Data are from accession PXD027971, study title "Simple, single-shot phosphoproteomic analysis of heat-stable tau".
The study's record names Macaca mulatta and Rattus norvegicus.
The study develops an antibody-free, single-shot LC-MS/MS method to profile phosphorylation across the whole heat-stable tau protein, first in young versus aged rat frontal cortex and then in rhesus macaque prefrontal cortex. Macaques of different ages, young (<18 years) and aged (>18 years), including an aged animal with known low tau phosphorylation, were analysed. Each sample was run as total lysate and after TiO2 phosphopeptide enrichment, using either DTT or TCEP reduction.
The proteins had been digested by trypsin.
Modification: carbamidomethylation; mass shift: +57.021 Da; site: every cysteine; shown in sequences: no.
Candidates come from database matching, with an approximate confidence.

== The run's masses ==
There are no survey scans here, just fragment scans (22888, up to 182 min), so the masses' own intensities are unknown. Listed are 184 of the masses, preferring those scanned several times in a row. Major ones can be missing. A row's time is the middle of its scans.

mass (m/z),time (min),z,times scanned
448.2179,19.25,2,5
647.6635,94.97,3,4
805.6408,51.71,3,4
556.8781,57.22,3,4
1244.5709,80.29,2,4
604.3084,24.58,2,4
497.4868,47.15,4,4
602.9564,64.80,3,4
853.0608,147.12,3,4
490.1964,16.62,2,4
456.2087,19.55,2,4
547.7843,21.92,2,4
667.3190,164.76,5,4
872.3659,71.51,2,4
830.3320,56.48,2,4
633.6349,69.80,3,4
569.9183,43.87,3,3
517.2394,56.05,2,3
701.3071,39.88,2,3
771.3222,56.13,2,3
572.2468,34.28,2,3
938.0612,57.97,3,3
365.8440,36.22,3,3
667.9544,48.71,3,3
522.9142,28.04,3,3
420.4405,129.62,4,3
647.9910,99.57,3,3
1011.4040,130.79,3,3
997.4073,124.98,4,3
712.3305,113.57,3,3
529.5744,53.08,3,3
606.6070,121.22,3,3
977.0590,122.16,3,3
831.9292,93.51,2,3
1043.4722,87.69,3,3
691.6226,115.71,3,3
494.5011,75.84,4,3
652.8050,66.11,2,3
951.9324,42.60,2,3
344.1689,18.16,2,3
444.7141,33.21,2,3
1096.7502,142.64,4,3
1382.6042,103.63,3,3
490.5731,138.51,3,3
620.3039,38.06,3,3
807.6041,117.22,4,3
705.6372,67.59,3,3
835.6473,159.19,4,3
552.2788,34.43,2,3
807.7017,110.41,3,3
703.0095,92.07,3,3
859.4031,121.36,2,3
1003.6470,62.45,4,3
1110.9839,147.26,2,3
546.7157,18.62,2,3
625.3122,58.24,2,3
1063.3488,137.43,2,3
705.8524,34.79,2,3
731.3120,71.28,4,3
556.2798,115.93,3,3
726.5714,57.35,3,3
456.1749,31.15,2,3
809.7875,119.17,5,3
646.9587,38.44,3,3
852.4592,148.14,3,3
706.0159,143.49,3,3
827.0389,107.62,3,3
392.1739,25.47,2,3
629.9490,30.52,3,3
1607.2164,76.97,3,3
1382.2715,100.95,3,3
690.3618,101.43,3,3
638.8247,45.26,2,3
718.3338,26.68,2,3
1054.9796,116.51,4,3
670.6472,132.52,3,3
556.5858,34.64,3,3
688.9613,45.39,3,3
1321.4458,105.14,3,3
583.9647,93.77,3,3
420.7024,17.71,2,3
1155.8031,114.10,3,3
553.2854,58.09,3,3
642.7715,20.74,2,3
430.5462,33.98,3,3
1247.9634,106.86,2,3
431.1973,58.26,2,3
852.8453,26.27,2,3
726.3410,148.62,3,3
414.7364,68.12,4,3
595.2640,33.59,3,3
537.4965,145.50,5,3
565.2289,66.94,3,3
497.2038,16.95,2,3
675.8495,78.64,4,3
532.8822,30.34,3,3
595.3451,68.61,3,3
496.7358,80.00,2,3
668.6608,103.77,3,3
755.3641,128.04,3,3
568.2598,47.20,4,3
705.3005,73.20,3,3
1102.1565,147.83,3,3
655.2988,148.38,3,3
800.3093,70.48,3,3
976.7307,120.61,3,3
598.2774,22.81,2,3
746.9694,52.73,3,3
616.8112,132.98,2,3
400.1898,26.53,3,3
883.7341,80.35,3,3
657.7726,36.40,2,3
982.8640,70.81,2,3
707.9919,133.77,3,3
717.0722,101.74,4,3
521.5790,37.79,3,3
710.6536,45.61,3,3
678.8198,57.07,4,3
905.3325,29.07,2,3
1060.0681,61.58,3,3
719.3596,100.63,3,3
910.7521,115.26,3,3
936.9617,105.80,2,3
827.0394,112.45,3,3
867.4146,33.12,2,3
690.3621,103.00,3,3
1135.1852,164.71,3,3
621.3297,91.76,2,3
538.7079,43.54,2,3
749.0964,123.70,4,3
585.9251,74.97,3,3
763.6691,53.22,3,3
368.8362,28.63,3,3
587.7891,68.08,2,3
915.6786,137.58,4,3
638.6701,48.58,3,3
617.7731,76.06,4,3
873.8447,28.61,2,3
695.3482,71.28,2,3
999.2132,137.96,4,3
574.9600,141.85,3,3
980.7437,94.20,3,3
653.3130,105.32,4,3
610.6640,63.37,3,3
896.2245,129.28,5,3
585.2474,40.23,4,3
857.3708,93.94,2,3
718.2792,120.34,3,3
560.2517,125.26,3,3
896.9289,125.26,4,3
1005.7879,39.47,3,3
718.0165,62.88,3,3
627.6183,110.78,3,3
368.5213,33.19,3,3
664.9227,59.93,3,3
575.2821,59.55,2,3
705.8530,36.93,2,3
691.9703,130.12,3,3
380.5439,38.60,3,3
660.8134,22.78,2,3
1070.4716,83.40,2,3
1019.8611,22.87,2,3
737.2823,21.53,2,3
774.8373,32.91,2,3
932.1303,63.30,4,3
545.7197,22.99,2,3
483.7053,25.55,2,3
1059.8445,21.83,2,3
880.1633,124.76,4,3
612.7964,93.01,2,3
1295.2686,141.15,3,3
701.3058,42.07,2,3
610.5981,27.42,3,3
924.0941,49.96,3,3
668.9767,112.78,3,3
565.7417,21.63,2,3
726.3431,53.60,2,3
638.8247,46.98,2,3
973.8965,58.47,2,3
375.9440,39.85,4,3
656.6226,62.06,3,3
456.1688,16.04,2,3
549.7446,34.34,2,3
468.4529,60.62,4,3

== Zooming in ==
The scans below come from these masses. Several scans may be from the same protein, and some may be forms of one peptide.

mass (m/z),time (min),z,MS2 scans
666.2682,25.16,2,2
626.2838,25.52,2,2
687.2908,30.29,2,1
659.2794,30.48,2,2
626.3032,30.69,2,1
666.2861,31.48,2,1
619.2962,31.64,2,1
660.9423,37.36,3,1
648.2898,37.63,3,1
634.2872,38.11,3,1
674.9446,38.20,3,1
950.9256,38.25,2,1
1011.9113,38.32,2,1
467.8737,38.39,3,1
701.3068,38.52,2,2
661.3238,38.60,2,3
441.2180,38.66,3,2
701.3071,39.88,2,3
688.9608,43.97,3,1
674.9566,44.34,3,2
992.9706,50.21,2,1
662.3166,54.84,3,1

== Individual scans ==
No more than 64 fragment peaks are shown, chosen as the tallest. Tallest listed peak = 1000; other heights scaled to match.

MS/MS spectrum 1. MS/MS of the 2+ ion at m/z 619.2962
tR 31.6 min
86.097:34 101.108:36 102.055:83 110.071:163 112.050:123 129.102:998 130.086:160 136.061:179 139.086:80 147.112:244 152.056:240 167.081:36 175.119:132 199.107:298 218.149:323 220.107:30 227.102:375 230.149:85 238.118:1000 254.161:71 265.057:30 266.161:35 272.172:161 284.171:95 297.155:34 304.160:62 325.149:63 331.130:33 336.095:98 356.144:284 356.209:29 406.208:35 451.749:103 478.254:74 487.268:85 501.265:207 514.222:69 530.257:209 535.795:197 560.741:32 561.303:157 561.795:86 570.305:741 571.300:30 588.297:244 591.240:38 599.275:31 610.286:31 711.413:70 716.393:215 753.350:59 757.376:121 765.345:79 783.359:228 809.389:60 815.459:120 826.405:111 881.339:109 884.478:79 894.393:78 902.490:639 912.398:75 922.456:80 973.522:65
Assignment: S(ph)PASVKSPGEAK
Reliability: 99%
Peak labels:
101.108,imm. K
102.055,imm. E
129.102,y1-H2O
130.086,y1-NH3
147.112,y1
167.081,b2-H3PO4
218.149,y2
238.118,b3-H3PO4
265.057,b2
325.149,b4-H3PO4
336.095,b3
451.749,y9²⁺
487.268,y10²⁺
501.265,y5
535.795,y11²⁺
570.305,prec-H3PO4²⁺
588.297,y6
610.286,prec-H2O²⁺
716.393,y7
815.459,y8
884.478,y9-H2O
902.490,y9
922.456,b10-H3PO4
973.522,y10

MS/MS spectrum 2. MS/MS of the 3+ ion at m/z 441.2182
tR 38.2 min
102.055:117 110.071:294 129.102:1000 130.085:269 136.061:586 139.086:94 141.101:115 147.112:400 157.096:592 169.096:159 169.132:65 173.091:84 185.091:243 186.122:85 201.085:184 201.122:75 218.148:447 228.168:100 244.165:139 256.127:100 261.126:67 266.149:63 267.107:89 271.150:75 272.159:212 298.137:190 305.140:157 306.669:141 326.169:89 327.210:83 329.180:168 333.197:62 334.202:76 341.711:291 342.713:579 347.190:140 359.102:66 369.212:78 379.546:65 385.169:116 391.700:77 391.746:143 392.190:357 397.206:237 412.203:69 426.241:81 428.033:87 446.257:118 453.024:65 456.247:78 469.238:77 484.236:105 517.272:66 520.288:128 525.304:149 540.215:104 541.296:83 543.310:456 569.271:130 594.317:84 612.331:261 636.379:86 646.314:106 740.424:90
Assignment: SPAEVKS(ph)PVEAK
Reliability: 99%
Peak labels:
102.055,imm. E
129.102,y1-H2O
130.085,y1-NH3
141.101,internal-PA-CO
147.112,y1
157.096,a2
169.096,internal-PA
173.091,internal-AE-CO
185.091,b2
201.085,internal-AE
201.122,y2-NH3
218.148,y2
228.168,internal-VK
256.127,b3
272.159,y5²⁺
298.137,internal-PAE
306.669,b6²⁺
326.169,internal-PVE
329.180,y3-H2O
347.190,y3
385.169,b4
397.206,internal-PAEV
412.203,y11³⁺
446.257,y4
469.238,y8²⁺
484.236,b5
520.288,y10-H3PO4²⁺
525.304,y5-H2O
543.310,y5
594.317,b6-H2O
612.331,b6
740.424,y7-H3PO4

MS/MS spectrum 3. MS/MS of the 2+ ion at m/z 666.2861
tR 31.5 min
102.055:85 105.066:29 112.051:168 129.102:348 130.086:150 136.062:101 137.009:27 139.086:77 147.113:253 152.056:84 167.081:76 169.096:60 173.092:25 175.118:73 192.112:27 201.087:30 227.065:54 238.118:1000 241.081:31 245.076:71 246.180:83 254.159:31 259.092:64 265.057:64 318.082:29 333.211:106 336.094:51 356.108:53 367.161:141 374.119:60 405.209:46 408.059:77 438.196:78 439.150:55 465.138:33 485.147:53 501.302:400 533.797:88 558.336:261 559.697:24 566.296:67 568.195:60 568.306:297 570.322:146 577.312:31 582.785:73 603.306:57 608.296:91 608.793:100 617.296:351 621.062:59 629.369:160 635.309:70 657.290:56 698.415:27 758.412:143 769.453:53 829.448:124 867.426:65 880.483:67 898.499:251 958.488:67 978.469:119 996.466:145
Assignment: S(ph)PAEAKS(ph)PASVK
Reliability: 99%
Peak labels:
102.055,imm. E
129.102,y1-H2O
130.086,y1-NH3
147.113,y1
167.081,b2-H3PO4
169.096,internal-PA
173.092,internal-AE-CO
201.087,internal-AE
238.118,b3-H3PO4
246.180,y2
265.057,b2
318.082,b3-H2O
333.211,y3
336.094,b3
367.161,b4-H3PO4
438.196,b5-H3PO4
465.138,b4
501.302,y5
533.797,y11-H3PO4²⁺
566.296,b6-H3PO4
570.322,y6-H3PO4
582.785,y11²⁺
617.296,prec-H3PO4²⁺
698.415,y7-H3PO4
769.453,y8-H3PO4
867.426,y8
898.499,y9-H3PO4
978.469,y9-H2O
996.466,y9

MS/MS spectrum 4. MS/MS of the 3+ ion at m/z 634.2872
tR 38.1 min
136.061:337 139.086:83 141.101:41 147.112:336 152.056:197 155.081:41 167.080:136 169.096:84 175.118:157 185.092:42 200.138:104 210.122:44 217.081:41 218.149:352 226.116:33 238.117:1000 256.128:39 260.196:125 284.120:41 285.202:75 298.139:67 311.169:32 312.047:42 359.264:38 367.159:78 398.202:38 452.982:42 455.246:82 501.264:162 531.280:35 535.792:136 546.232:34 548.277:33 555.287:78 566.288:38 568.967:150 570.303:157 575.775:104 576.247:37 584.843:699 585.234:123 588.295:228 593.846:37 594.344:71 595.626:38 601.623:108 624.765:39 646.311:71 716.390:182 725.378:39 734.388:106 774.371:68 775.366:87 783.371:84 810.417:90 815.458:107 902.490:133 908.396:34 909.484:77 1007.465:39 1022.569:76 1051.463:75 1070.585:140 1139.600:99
Compared with scan 3, the neutral mass is about 569.28 Da heavier. Shared peaks include scan 3's y1. Shifted by that mass: that scan's y2 to 815.458 (y8 here), y3 to 902.490 (y9 here), y5 to 1070.585 (y11 here).
Assignment: S(ph)PAEAKS(ph)PASVKSPGEAK
Reliability: 99%
Peak labels:
141.101,internal-PA-CO
147.112,y1
155.081,internal-PG
167.080,b2-H3PO4
169.096,internal-PA
185.092,internal-SP
200.138,y2-H2O
218.149,y2
238.117,b3-H3PO4
256.128,internal-PAS
284.120,internal-PGE
298.139,internal-PAE
367.159,b4-H3PO4
501.264,y5
535.792,y11²⁺
566.288,b6-H3PO4
570.303,y12-H3PO4²⁺
588.295,y6
601.623,prec-H3PO4³⁺
716.390,y7
734.388,y15-H3PO4²⁺
774.371,y15-H2O²⁺
783.371,y15²⁺
815.458,y8
902.490,y9
1070.585,y11
1139.600,y12-H3PO4

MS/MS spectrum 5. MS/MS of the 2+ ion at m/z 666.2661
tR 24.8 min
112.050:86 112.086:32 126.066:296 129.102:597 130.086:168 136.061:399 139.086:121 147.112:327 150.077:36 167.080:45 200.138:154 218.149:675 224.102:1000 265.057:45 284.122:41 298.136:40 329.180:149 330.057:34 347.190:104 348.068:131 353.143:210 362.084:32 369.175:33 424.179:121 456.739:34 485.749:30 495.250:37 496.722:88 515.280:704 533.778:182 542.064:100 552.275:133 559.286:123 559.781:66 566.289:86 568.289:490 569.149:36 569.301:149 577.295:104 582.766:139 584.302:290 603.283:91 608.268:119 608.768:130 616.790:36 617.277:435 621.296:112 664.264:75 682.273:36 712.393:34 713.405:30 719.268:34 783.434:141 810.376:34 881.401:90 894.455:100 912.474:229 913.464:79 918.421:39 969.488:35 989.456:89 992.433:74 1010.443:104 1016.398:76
Assignment: S(ph)PGEAKS(ph)PAEAK
Reliability: 99%
Peak labels:
129.102,y1-H2O
130.086,y1-NH3
147.112,y1
167.080,b2-H3PO4
200.138,y2-H2O
218.149,y2
224.102,b3-H3PO4
265.057,b2
284.122,internal-PGE
298.136,internal-PAE
329.180,y3-H2O
347.190,y3
353.143,b4-H3PO4
369.175,internal-PAEA
424.179,b5-H3PO4
456.739,y9-H3PO4²⁺
496.722,y9-H2O²⁺
515.280,y5
533.778,y11-H3PO4²⁺
552.275,b6-H3PO4
582.766,y11²⁺
584.302,y6-H3PO4
617.277,prec-H3PO4²⁺
664.264,y6-H2O
682.273,y6
712.393,y7-H3PO4
719.268,b7-H3PO4
783.434,y8-H3PO4
810.376,y7
881.401,y8
912.474,y9-H3PO4
969.488,y10-H3PO4
992.433,y9-H2O
1010.443,y9
1016.398,b10-H3PO4

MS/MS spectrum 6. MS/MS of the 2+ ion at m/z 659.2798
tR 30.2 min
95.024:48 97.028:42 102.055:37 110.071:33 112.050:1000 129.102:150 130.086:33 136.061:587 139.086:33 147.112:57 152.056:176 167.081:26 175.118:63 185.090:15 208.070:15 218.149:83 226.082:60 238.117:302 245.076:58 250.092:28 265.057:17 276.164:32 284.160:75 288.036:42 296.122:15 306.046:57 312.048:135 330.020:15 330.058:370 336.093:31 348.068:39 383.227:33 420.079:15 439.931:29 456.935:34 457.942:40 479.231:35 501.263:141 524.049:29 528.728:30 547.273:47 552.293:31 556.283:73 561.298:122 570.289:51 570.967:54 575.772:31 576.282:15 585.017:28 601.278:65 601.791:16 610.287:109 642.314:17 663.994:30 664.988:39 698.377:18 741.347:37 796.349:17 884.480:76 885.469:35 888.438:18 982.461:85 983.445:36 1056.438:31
Compared with scan 1, this peptide measures about 79.97 Da heavier. Shared peaks include that scan's b2, b3, y1, y2 and y5. Shifted by that mass, divided by the ion's charge: scan 1's y7 to 796.349, y9 to 982.461, y11²⁺ to 575.772.
Assignment: S(ph)PASVKS(ph)PGEAK
Reliability: 99%
Peak labels:
102.055,imm. E
129.102,y1-H2O
130.086,y1-NH3
147.112,y1
167.081,b2-H3PO4
218.149,y2
238.117,b3-H3PO4
265.057,b2
336.093,b3
501.263,y5
570.289,y6-H3PO4
575.772,y11²⁺
610.287,prec-H3PO4²⁺
698.377,y7-H3PO4
796.349,y7
884.480,y9-H3PO4
982.461,y9

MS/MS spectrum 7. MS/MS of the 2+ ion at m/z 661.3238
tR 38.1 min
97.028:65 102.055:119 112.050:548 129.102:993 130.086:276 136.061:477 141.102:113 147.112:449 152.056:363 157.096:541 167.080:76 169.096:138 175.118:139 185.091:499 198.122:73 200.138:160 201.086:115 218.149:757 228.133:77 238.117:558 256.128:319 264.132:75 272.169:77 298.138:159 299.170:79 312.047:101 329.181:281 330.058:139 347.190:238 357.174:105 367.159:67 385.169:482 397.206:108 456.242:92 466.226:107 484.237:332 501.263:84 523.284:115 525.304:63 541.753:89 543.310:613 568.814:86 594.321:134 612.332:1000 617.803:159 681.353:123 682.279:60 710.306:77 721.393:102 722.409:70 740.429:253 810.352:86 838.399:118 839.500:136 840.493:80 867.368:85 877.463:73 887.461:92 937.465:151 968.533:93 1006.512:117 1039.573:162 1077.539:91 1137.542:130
Same neutral mass as scan 2, in a different charge state and at about the same time. The peaks in common include that scan's b3, b4, b5, b6, y1, y2, y3 and y5.
Assignment: SPAEVKS(ph)PVEAK
Reliability: 99%
Peak labels:
102.055,imm. E
129.102,y1-H2O
130.086,y1-NH3
141.102,internal-PA-CO
147.112,y1
157.096,a2
167.080,b2-H2O
169.096,internal-PA
185.091,b2
200.138,y2-H2O
201.086,internal-AE
218.149,y2
228.133,a3
238.117,b3-H2O
256.128,b3
298.138,internal-PAE
329.181,y3-H2O
347.190,y3
357.174,a4
367.159,b4-H2O
385.169,b4
397.206,internal-PAEV
456.242,a5
466.226,b5-H2O
484.237,b5
525.304,y5-H2O
543.310,y5
568.814,y11-H3PO4²⁺
594.321,b6-H2O
612.332,b6
617.803,y11²⁺
681.353,b7-H3PO4
710.306,y6
740.429,y7-H3PO4
838.399,y7
839.500,y8-H3PO4
937.465,y8
968.533,y9-H3PO4
1006.512,b10-H3PO4
1039.573,y10-H3PO4
1137.542,y10

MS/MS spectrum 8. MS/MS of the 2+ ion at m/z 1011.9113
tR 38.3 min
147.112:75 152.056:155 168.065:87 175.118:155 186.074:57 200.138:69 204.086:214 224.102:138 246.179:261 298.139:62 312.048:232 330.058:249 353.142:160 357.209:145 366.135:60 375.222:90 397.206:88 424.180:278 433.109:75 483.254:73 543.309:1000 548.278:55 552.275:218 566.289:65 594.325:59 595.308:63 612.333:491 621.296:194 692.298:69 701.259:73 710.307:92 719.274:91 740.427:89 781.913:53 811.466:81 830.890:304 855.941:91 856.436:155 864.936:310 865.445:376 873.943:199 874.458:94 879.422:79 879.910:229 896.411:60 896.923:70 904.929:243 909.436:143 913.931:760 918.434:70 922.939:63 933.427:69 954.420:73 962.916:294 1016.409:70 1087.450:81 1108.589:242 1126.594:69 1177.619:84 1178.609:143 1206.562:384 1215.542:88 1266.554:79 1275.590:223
Against scan 5, the neutral mass is about 691.29 Da heavier. Shared peaks include scan 5's y1. Shifted by that mass: that scan's y2 to 909.436 (y8 here), y5 to 1206.562 (y11 here).
Assignment: S(ph)PGEAKS(ph)PAEAKS(ph)PAEVK
Reliability: 98%
Peak labels:
147.112,y1
200.138,internal-AK
224.102,b3-H3PO4
246.179,y2
298.139,internal-PAE
353.142,b4-H3PO4
357.209,y3-H2O
375.222,y3
397.206,internal-PAEV
424.180,b5-H3PO4
433.109,b4-H2O
483.254,internal-PGEAK
543.309,y5
552.275,b6-H3PO4
612.333,y6-H3PO4
692.298,y6-H2O
710.307,y6
719.274,b7-H3PO4
740.427,y7-H3PO4
811.466,y8-H3PO4
830.890,y16-H3PO4²⁺
879.422,y17-H3PO4²⁺
909.436,y8
962.916,prec-H3PO4²⁺
1016.409,b10-H3PO4
1108.589,y11-H3PO4
1206.562,y11
1215.542,b12-H3PO4
1275.590,y12-H3PO4

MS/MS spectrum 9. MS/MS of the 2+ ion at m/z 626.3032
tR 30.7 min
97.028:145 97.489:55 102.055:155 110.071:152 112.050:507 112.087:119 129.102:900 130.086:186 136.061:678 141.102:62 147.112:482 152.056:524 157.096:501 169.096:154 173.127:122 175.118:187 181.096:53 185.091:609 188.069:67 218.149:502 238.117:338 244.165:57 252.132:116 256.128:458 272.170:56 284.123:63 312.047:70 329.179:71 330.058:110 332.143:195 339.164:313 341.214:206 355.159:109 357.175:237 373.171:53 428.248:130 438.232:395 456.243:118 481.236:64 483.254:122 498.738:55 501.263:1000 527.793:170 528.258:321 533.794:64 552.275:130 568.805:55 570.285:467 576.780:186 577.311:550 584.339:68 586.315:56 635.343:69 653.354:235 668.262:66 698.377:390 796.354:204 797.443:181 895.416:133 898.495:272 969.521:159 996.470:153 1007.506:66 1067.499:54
Assignment: SPATVKS(ph)PGEAK
Reliability: 99%
Peak labels:
102.055,imm. E
129.102,y1-H2O
130.086,y1-NH3
141.102,internal-PA-CO
147.112,y1
157.096,a2
169.096,internal-PA
185.091,b2
218.149,y2
238.117,b3-H2O
256.128,b3
284.123,internal-PGE
329.179,y3-H2O
339.164,b4-H2O
355.159,internal-PGEA
357.175,b4
428.248,a5
438.232,b5-H2O
456.243,b5
483.254,y5-H2O
498.738,y9²⁺
501.263,y5
533.794,y11-H3PO4²⁺
570.285,y6-H3PO4
577.311,prec-H3PO4²⁺
584.339,b6
653.354,b7-H3PO4
668.262,y6
698.377,y7-H3PO4
796.354,y7
797.443,y8-H3PO4
895.416,y8
898.495,y9-H3PO4
969.521,y10-H3PO4
996.470,y9
1007.506,b11-H3PO4
1067.499,y10

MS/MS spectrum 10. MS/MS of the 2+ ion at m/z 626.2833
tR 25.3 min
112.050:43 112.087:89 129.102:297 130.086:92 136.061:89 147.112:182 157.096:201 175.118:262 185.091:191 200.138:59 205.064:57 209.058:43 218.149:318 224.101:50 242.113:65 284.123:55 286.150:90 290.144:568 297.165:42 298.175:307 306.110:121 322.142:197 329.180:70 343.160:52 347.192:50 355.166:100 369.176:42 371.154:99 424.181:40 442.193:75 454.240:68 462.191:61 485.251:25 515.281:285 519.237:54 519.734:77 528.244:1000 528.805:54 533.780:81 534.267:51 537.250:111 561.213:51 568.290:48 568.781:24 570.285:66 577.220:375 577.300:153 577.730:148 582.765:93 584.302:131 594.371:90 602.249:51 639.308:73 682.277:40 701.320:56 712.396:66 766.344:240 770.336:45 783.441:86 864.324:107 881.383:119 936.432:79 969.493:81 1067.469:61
Compared with scan 5, the neutral mass is about 79.97 Da lighter. Recurring here: that scan's y1, y2, y3, y5, y6 and y11²⁺. Shifted by that mass: scan 5's b2 to 185.091.
Assignment: SPGEAKS(ph)PAEAK
Reliability: 99%
Peak labels:
129.102,y1-H2O
130.086,y1-NH3
147.112,y1
157.096,a2
185.091,b2
200.138,y2-H2O
218.149,y2
224.101,b3-H2O
242.113,b3
284.123,internal-PGE
329.180,y3-H2O
343.160,a4
347.192,y3
369.176,internal-PAEA
371.154,b4
424.181,b5-H2O
442.193,b5
485.251,y10-H3PO4²⁺
515.281,y5
533.780,y11-H3PO4²⁺
570.285,b6
582.765,y11²⁺
584.302,y6-H3PO4
639.308,b7-H3PO4
682.277,y6
712.396,y7-H3PO4
936.432,b10-H3PO4
969.493,y10-H3PO4
1067.469,y10

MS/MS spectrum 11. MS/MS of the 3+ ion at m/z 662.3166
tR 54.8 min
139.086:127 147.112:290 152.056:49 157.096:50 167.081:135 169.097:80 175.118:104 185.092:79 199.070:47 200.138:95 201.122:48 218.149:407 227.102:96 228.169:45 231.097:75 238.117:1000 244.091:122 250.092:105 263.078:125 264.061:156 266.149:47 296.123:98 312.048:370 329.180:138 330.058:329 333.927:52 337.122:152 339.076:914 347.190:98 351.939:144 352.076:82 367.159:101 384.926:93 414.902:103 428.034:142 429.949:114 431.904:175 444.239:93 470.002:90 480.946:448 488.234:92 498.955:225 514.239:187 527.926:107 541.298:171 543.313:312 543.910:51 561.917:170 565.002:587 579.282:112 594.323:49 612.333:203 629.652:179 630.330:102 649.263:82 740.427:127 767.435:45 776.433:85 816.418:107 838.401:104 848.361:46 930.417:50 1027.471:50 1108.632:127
Assignment: S(ph)PAEVKSPATVKS(ph)PVEAK
Reliability: 98%
Peak labels:
147.112,y1
167.081,b2-H3PO4
200.138,y2-H2O
201.122,y2-NH3
218.149,y2
238.117,b3-H3PO4
329.180,y3-H2O
347.190,y3
367.159,b4-H3PO4
444.239,internal-EVKS
543.313,y5
594.323,b6-H3PO4
612.333,y6-H3PO4
629.652,prec-H3PO4³⁺
740.427,y7-H3PO4
776.433,y15-H3PO4²⁺
816.418,y15-H2O²⁺
838.401,y7
1108.632,y11-H3PO4

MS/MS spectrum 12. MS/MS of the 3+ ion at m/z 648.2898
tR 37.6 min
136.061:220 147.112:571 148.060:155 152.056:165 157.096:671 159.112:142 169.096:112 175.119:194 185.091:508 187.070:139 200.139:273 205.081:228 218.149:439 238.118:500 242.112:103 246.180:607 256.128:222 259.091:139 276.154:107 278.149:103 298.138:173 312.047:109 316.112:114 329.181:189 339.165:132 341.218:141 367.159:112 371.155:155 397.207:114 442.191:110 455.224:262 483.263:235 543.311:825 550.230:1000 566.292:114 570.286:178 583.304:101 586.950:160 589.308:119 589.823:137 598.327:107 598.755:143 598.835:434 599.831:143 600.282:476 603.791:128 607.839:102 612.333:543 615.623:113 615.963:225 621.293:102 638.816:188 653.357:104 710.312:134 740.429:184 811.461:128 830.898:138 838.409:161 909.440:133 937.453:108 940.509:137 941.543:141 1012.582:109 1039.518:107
Relative to scan 8, this peptide measures about 79.96 Da lighter. Recurring here: scan 8's y1, y2, y5, y6 and y8.
Assignment: SPGEAKS(ph)PAEAKS(ph)PAEVK
Reliability: 99%
Peak labels:
147.112,y1
157.096,a2
169.096,internal-PA
185.091,b2
187.070,internal-GE
200.139,internal-AK
242.112,b3
246.180,y2
298.138,internal-PAE
329.181,internal-EAK
371.155,b4
397.207,internal-PAEV
442.191,b5
455.224,y8²⁺
543.311,y5
570.286,b6
603.791,y11²⁺
612.333,y6-H3PO4
615.623,prec-H3PO4³⁺
615.963,prec-H3PO4³⁺ isotope
710.312,y6
740.429,y7-H3PO4
811.461,y8-H3PO4
830.898,y16-H3PO4²⁺
838.409,y7
909.440,y8
940.509,y9-H3PO4

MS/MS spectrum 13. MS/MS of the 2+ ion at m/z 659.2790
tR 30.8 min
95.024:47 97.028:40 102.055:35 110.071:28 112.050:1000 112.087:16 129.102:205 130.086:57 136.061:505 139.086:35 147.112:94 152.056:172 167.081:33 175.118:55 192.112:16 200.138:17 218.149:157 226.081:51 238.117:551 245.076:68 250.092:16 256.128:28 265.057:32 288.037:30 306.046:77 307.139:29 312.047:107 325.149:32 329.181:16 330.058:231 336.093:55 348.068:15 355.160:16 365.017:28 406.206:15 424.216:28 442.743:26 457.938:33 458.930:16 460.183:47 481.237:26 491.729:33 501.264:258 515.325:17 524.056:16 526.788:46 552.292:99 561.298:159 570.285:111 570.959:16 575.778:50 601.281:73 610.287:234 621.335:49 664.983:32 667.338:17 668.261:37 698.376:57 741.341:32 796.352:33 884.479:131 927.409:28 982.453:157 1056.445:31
The same precursor as scan 6. Shared peaks include scan 6's b2, b3, y1, y2, y5, y7, y9 and y11²⁺.
Assignment: S(ph)PASVKS(ph)PGEAK
Reliability: 99%
Peak labels:
102.055,imm. E
129.102,y1-H2O
130.086,y1-NH3
147.112,y1
167.081,b2-H3PO4
200.138,y2-H2O
218.149,y2
238.117,b3-H3PO4
256.128,internal-PAS
265.057,b2
325.149,b4-H3PO4
329.181,y3-H2O
336.093,b3
355.160,internal-PGEA
424.216,b5-H3PO4
442.743,y9-H3PO4²⁺
491.729,y9²⁺
501.264,y5
526.788,y11-H3PO4²⁺
570.285,y6-H3PO4
575.778,y11²⁺
610.287,prec-H3PO4²⁺
668.261,y6
698.376,y7-H3PO4
796.352,y7
884.479,y9-H3PO4
982.453,y9

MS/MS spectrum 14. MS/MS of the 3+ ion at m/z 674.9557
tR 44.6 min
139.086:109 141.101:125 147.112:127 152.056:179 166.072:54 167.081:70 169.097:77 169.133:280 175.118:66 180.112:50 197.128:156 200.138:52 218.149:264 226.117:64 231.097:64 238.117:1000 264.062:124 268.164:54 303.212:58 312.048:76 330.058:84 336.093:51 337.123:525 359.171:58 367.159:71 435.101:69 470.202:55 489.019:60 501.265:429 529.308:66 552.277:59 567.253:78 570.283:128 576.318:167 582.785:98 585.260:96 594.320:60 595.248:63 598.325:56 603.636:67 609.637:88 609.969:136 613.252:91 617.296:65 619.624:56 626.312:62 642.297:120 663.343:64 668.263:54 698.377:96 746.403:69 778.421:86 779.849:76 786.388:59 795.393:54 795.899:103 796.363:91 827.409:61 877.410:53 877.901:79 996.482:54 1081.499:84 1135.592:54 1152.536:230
Compared with scan 9, the neutral mass is about 771.25 Da heavier. Shared peaks include scan 9's y1, y2, y5, y6, y7 and y9.
Assignment: S(ph)PAEVKS(ph)PATVKS(ph)PGEAK
Reliability: 95%
Peak labels:
147.112,y1
167.081,b2-H3PO4
200.138,y2-H2O
218.149,y2
238.117,b3-H3PO4
336.093,b3
367.159,b4-H3PO4
501.265,y5
570.283,y6-H3PO4
582.785,y11²⁺
594.320,b6-H3PO4
617.296,y12-H3PO4²⁺
642.297,prec-H3PO4³⁺
668.263,y6
698.377,y7-H3PO4
795.393,y15-H3PO4²⁺
795.899,y15-H3PO4²⁺ isotope
796.363,y7
877.410,y8-H2O
996.482,y9

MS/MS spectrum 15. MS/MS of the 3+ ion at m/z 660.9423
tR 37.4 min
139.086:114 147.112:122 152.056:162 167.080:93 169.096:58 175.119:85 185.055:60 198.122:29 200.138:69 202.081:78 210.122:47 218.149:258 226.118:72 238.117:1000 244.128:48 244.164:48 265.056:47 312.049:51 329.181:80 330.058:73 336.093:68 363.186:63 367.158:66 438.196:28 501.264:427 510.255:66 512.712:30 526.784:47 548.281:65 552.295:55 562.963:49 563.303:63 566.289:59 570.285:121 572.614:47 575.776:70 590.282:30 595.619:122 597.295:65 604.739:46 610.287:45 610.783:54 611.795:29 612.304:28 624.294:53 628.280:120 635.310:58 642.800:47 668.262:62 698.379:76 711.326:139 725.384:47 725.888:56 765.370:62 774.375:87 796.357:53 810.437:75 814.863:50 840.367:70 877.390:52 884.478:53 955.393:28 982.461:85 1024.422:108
Against scan 4, this peptide measures about 79.97 Da heavier. The peaks in common include scan 4's y1, y2 and y5. Shifted by that mass, divided by the ion's charge: scan 4's y6 to 668.262, y7 to 796.357, y9 to 982.461, y11²⁺ to 575.776.
Assignment: S(ph)PAEAKS(ph)PASVKS(ph)PGEAK
Reliability: 95%
Peak labels:
147.112,y1
167.080,b2-H3PO4
169.096,internal-PA
200.138,y2-H2O
218.149,y2
238.117,b3-H3PO4
265.056,b2
329.181,y3-H2O
336.093,b3
367.158,b4-H3PO4
438.196,b5-H3PO4
501.264,y5
526.784,y11-H3PO4²⁺
566.289,b6-H3PO4
570.285,y6-H3PO4
575.776,y11²⁺
610.287,y12-H3PO4²⁺
610.783,y12-H3PO4²⁺ isotope
628.280,prec-H3PO4³⁺
668.262,y6
698.379,y7-H3PO4
774.375,y15-H3PO4²⁺
796.357,y7
884.478,y9-H3PO4
982.461,y9

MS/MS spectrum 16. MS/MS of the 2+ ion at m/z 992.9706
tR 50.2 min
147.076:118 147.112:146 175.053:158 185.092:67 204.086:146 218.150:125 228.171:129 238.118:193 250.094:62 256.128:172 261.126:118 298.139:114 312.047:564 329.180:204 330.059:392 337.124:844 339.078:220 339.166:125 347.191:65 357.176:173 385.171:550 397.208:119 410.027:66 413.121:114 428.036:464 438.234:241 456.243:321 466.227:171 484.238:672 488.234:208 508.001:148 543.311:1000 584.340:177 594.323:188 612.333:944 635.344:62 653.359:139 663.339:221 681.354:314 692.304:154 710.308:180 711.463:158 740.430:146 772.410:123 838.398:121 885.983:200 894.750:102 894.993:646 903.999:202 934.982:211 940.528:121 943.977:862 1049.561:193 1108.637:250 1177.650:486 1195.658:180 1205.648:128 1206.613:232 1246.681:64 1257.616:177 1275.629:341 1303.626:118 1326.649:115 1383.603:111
The same neutral mass as scan 11, at another charge, but 5 min earlier. A modification may sit on another residue here, which would move the fragments between the two sites. Recurring here: that scan's y1, y2, y3, y5 and y7.
Assignment: SPAEVKS(ph)PATVKS(ph)PVEAK
Reliability: 90%
Also possible: S(ph)PAEVKSPATVKS(ph)PVEAK (10%)
Peak labels under the best match:
147.112,y1
185.092,b2
218.150,y2
228.171,internal-VK
238.118,b3-H2O
256.128,b3
298.139,internal-PAE
329.180,y3-H2O
347.191,y3
357.176,a4
385.171,b4
397.208,internal-PAEV
456.243,a5
466.227,b5-H2O
484.238,b5
543.311,y5
584.340,a6
594.323,b6-H2O
612.333,b6
681.354,b7-H3PO4
692.304,y6-H2O
710.308,y6
740.430,y7-H3PO4
838.398,y7
943.977,prec-H3PO4²⁺
1049.561,b11-H3PO4
1108.637,y11-H3PO4
1177.650,b12-H3PO4
1206.613,y11
1257.616,b12-H2O
1275.629,b12

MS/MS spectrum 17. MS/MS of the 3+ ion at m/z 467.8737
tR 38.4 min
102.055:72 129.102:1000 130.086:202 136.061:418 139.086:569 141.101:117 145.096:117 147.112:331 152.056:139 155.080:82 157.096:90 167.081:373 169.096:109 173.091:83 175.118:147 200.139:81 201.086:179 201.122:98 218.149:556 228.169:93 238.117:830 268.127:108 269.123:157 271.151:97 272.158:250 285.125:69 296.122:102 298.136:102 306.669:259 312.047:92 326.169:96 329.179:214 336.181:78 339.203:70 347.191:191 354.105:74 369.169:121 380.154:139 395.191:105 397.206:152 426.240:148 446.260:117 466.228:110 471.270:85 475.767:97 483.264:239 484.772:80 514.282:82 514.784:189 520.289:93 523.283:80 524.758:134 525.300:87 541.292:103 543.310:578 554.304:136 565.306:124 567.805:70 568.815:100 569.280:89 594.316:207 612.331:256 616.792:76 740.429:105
Against scan 7, the neutral mass is about 79.97 Da heavier. Shared peaks include that scan's y1, y2, y3 and y5.
Assignment: S(ph)PAEVKS(ph)PVEAK
Reliability: 99%
Peak labels:
102.055,imm. E
129.102,y1-H2O
130.086,y1-NH3
141.101,internal-PA-CO
147.112,y1
167.081,b2-H3PO4
169.096,internal-PA
173.091,internal-AE-CO
200.139,y2-H2O
201.086,internal-AE
201.122,y2-NH3
218.149,y2
228.169,internal-VK
238.117,b3-H3PO4
272.158,y5²⁺
298.136,internal-PAE
306.669,y6-H3PO4²⁺
326.169,internal-PVE
329.179,y3-H2O
347.191,y3
397.206,internal-PAEV
446.260,y4
466.228,b5-H3PO4
484.772,y9-H3PO4²⁺
520.289,y10-H3PO4²⁺
524.758,y9-H2O²⁺
525.300,y5-H2O
543.310,y5
568.815,y11-H3PO4²⁺
569.280,y10²⁺
594.316,b6-H3PO4
612.331,y6-H3PO4
740.429,y7-H3PO4

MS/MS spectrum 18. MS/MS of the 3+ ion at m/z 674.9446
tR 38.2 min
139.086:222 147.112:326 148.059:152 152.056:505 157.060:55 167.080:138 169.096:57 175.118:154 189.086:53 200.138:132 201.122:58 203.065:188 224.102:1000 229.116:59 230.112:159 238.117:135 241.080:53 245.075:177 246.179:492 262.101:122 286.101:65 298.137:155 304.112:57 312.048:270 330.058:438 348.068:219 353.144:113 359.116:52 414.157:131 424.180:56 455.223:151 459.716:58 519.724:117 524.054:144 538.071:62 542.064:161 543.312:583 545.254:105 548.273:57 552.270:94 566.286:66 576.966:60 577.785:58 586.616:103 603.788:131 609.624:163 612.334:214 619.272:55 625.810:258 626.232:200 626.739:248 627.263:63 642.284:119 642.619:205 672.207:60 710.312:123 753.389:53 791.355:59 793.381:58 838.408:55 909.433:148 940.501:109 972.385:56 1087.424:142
The same neutral mass as scan 8, in a different charge state and at about the same time. Recurring here: that scan's y1, y2, y5, y6 and y8.
Assignment: S(ph)PGEAKS(ph)PAEAKS(ph)PAEVK
Reliability: 95%
Peak labels:
147.112,y1
167.080,b2-H3PO4
224.102,b3-H3PO4
246.179,y2
298.137,internal-PAE
353.144,b4-H3PO4
424.180,b5-H3PO4
455.223,y8²⁺
543.312,y5
552.270,b6-H3PO4
603.788,y11²⁺
612.334,y6-H3PO4
619.272,y17³⁺
642.284,prec-H3PO4³⁺
642.619,prec-H3PO4³⁺ isotope
710.312,y6
838.408,y7
909.433,y8
940.501,y9-H3PO4

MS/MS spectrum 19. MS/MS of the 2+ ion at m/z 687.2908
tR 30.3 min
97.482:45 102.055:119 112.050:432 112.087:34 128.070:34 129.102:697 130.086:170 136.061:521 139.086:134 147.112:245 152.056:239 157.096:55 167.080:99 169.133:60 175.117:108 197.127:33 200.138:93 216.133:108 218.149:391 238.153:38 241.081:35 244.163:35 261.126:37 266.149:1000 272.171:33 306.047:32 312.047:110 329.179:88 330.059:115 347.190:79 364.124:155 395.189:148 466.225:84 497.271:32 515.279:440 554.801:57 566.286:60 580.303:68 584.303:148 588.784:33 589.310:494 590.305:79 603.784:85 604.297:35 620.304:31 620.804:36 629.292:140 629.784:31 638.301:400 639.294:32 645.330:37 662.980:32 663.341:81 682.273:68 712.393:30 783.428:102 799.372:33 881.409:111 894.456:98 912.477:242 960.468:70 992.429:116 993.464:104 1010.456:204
Assignment: S(ph)PVEAKS(ph)PAEAK
Reliability: 99%
Peak labels:
102.055,imm. E
129.102,y1-H2O
130.086,y1-NH3
147.112,y1
167.080,b2-H3PO4
169.133,internal-PV-CO
197.127,internal-PV
200.138,y2-H2O
218.149,y2
266.149,b3-H3PO4
329.179,y3-H2O
347.190,y3
364.124,b3
395.189,b4-H3PO4
466.225,b5-H3PO4
497.271,y5-H2O
515.279,y5
554.801,y11-H3PO4²⁺
584.303,y6-H3PO4
603.784,y11²⁺
638.301,prec-H3PO4²⁺
682.273,y6
712.393,y7-H3PO4
783.428,y8-H3PO4
881.409,y8
912.477,y9-H3PO4
992.429,y9-H2O
1010.456,y9

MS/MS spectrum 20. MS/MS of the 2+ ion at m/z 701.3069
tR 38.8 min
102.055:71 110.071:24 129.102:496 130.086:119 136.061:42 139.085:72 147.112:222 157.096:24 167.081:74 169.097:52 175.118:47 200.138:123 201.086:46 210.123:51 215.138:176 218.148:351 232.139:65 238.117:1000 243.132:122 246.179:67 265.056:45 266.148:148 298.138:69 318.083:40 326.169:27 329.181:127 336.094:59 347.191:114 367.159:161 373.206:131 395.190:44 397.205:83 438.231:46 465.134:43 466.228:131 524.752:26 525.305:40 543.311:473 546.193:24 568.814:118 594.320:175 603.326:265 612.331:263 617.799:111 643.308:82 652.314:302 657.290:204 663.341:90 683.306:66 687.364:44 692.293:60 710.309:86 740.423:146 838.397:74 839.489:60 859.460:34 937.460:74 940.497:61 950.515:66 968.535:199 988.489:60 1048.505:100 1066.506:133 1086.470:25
The same neutral mass as scan 17, in a different charge state and at about the same time. Shared peaks include scan 17's y1, y2, y3 and y5.
Assignment: S(ph)PAEVKS(ph)PVEAK
Reliability: 99%
Peak labels:
102.055,imm. E
129.102,y1-H2O
130.086,y1-NH3
147.112,y1
167.081,b2-H3PO4
169.097,internal-PA
200.138,y2-H2O
201.086,internal-AE
218.148,y2
238.117,b3-H3PO4
265.056,b2
298.138,internal-PAE
318.083,b3-H2O
326.169,internal-PVE
329.181,y3-H2O
336.094,b3
347.191,y3
367.159,b4-H3PO4
397.205,internal-PAEV
465.134,b4
466.228,b5-H3PO4
524.752,y9-H2O²⁺
525.305,y5-H2O
543.311,y5
546.193,b5-H2O
568.814,y11-H3PO4²⁺
594.320,b6-H3PO4
612.331,y6-H3PO4
617.799,y11²⁺
652.314,prec-H3PO4²⁺
692.293,b6
710.309,y6
740.423,y7-H3PO4
838.397,y7
839.489,y8-H3PO4
937.460,y8
968.535,y9-H3PO4
1048.505,y9-H2O
1066.506,y9
1086.470,b10-H3PO4

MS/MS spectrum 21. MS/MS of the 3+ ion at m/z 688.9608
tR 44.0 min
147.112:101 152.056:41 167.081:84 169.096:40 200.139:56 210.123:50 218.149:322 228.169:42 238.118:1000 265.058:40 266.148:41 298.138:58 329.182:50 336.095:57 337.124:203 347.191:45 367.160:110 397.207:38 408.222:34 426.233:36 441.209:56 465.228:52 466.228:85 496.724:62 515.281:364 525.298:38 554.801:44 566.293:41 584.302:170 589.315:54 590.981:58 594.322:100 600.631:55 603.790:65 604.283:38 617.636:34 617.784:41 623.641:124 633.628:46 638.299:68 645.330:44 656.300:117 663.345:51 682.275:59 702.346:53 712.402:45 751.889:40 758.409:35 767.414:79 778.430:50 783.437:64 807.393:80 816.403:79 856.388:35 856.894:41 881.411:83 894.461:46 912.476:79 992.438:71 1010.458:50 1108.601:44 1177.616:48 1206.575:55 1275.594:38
Against scan 17, the neutral mass is about 663.26 Da heavier. Recurring here: scan 17's y1, y2 and y3. Moved by the same mass, divided by the ion's charge: that scan's y5 to 1206.575 (y11 here), y5²⁺ to 603.790 (y11²⁺ here).
Assignment: S(ph)PAEVKS(ph)PVEAKS(ph)PAEAK
Reliability: 95%
Peak labels:
147.112,y1
167.081,b2-H3PO4
169.096,internal-PA
200.139,y2-H2O
218.149,y2
228.169,internal-VK
238.118,b3-H3PO4
265.058,b2
298.138,internal-PAE
329.182,y3-H2O
336.095,b3
347.191,y3
367.160,b4-H3PO4
397.207,internal-PAEV
441.209,y8²⁺
466.228,b5-H3PO4
496.724,y9-H2O²⁺
515.281,y5
525.298,internal-PAEVK
554.801,y11-H3PO4²⁺
584.302,y6-H3PO4
594.322,b6-H3PO4
603.790,y11²⁺
638.299,y12-H3PO4²⁺
656.300,prec-H3PO4³⁺
682.275,y6
702.346,y13-H3PO4²⁺
712.402,y7-H3PO4
751.889,y14-H3PO4²⁺
783.437,y8-H3PO4
816.403,y15-H3PO4²⁺
856.388,y15-H2O²⁺
856.894,y15-H2O²⁺ isotope
881.411,y8
912.476,y9-H3PO4
992.438,y9-H2O
1010.458,y9
1108.601,y11-H3PO4
1206.575,y11
1275.594,y12-H3PO4

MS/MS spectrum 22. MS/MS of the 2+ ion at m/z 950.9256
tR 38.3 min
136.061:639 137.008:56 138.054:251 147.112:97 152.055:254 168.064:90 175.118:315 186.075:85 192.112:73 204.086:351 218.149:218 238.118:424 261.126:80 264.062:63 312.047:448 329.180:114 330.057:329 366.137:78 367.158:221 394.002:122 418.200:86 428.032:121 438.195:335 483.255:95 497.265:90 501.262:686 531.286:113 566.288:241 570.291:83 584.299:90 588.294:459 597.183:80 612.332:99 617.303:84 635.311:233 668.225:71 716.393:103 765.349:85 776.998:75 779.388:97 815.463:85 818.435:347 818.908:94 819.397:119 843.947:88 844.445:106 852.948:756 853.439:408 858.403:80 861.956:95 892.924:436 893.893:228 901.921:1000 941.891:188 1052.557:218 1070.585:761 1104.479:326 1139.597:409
The same neutral mass as scan 4, at another charge and at about the same time. Recurring here: that scan's y1, y2, y5, y6, y7, y8 and y11.
Assignment: S(ph)PAEAKS(ph)PASVKSPGEAK
Reliability: 95%
Peak labels:
147.112,y1
218.149,y2
238.118,b3-H3PO4
329.180,y3-H2O
367.158,b4-H3PO4
438.195,b5-H3PO4
483.255,y5-H2O
501.262,y5
566.288,b6-H3PO4
570.291,y6-H2O
588.294,y6
716.393,y7
815.463,y8
818.435,y17-H3PO4²⁺
818.908,y16²⁺
901.921,prec-H3PO4²⁺
1052.557,y11-H2O
1070.585,y11
1139.597,y12-H3PO4

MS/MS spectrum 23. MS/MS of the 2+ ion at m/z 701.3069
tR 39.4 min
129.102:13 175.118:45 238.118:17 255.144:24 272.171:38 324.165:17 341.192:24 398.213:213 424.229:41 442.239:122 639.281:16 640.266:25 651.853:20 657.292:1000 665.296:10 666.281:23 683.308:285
Assignment: S(ph)PAEVKS(ph)PVEAK
Reliability: 60%
Peak labels:
129.102,y1-H2O
238.118,b3-H3PO4

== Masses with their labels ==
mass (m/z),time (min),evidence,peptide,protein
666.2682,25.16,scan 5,S(ph)PGEAKS(ph)PAEAK,Nefh
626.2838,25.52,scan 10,SPGEAKS(ph)PAEAK,Nefh
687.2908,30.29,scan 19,S(ph)PVEAKS(ph)PAEAK,Nefh
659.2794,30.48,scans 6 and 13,S(ph)PASVKS(ph)PGEAK,Nefh
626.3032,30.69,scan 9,SPATVKS(ph)PGEAK,Nefh
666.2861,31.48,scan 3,S(ph)PAEAKS(ph)PASVK,Nefh
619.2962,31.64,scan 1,S(ph)PASVKSPGEAK,Nefh
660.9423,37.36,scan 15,S(ph)PAEAKS(ph)PASVKS(ph)PGEAK,Nefh
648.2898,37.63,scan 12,SPGEAKS(ph)PAEAKS(ph)PAEVK,Nefh
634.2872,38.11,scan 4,S(ph)PAEAKS(ph)PASVKSPGEAK,Nefh
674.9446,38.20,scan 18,S(ph)PGEAKS(ph)PAEAKS(ph)PAEVK,Nefh
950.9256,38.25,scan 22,S(ph)PAEAKS(ph)PASVKSPGEAK,Nefh
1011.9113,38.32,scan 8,S(ph)PGEAKS(ph)PAEAKS(ph)PAEVK,Nefh
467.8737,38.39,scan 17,S(ph)PAEVKS(ph)PVEAK,Nefh
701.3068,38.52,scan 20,S(ph)PAEVKS(ph)PVEAK,Nefh
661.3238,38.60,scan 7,SPAEVKS(ph)PVEAK,Nefh
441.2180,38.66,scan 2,SPAEVKS(ph)PVEAK,Nefh
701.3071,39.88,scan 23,S(ph)PAEVKS(ph)PVEAK (uncertain),"Nefh, if the peptide is right"
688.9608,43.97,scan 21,S(ph)PAEVKS(ph)PVEAKS(ph)PAEAK,Nefh
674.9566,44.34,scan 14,S(ph)PAEVKS(ph)PATVKS(ph)PGEAK,Nefh
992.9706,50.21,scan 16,SPAEVKS(ph)PATVKS(ph)PVEAK (site uncertain),Nefh
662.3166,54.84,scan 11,S(ph)PAEVKSPATVKS(ph)PVEAK,Nefh

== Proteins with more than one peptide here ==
- Scans 1, 2, 3, 4, 5, 6, 7, 8, 9, 10, 11, 12, 13, 14, 15, 16, 17, 18, 19, 20, 21 and 22: 11 peptides of Neurofilament heavy polypeptide (Nefh, P16884, Rattus norvegicus). These scans cover residues 582-635 and 642-659 of its 1072 residues. Scan 23 may belong here too.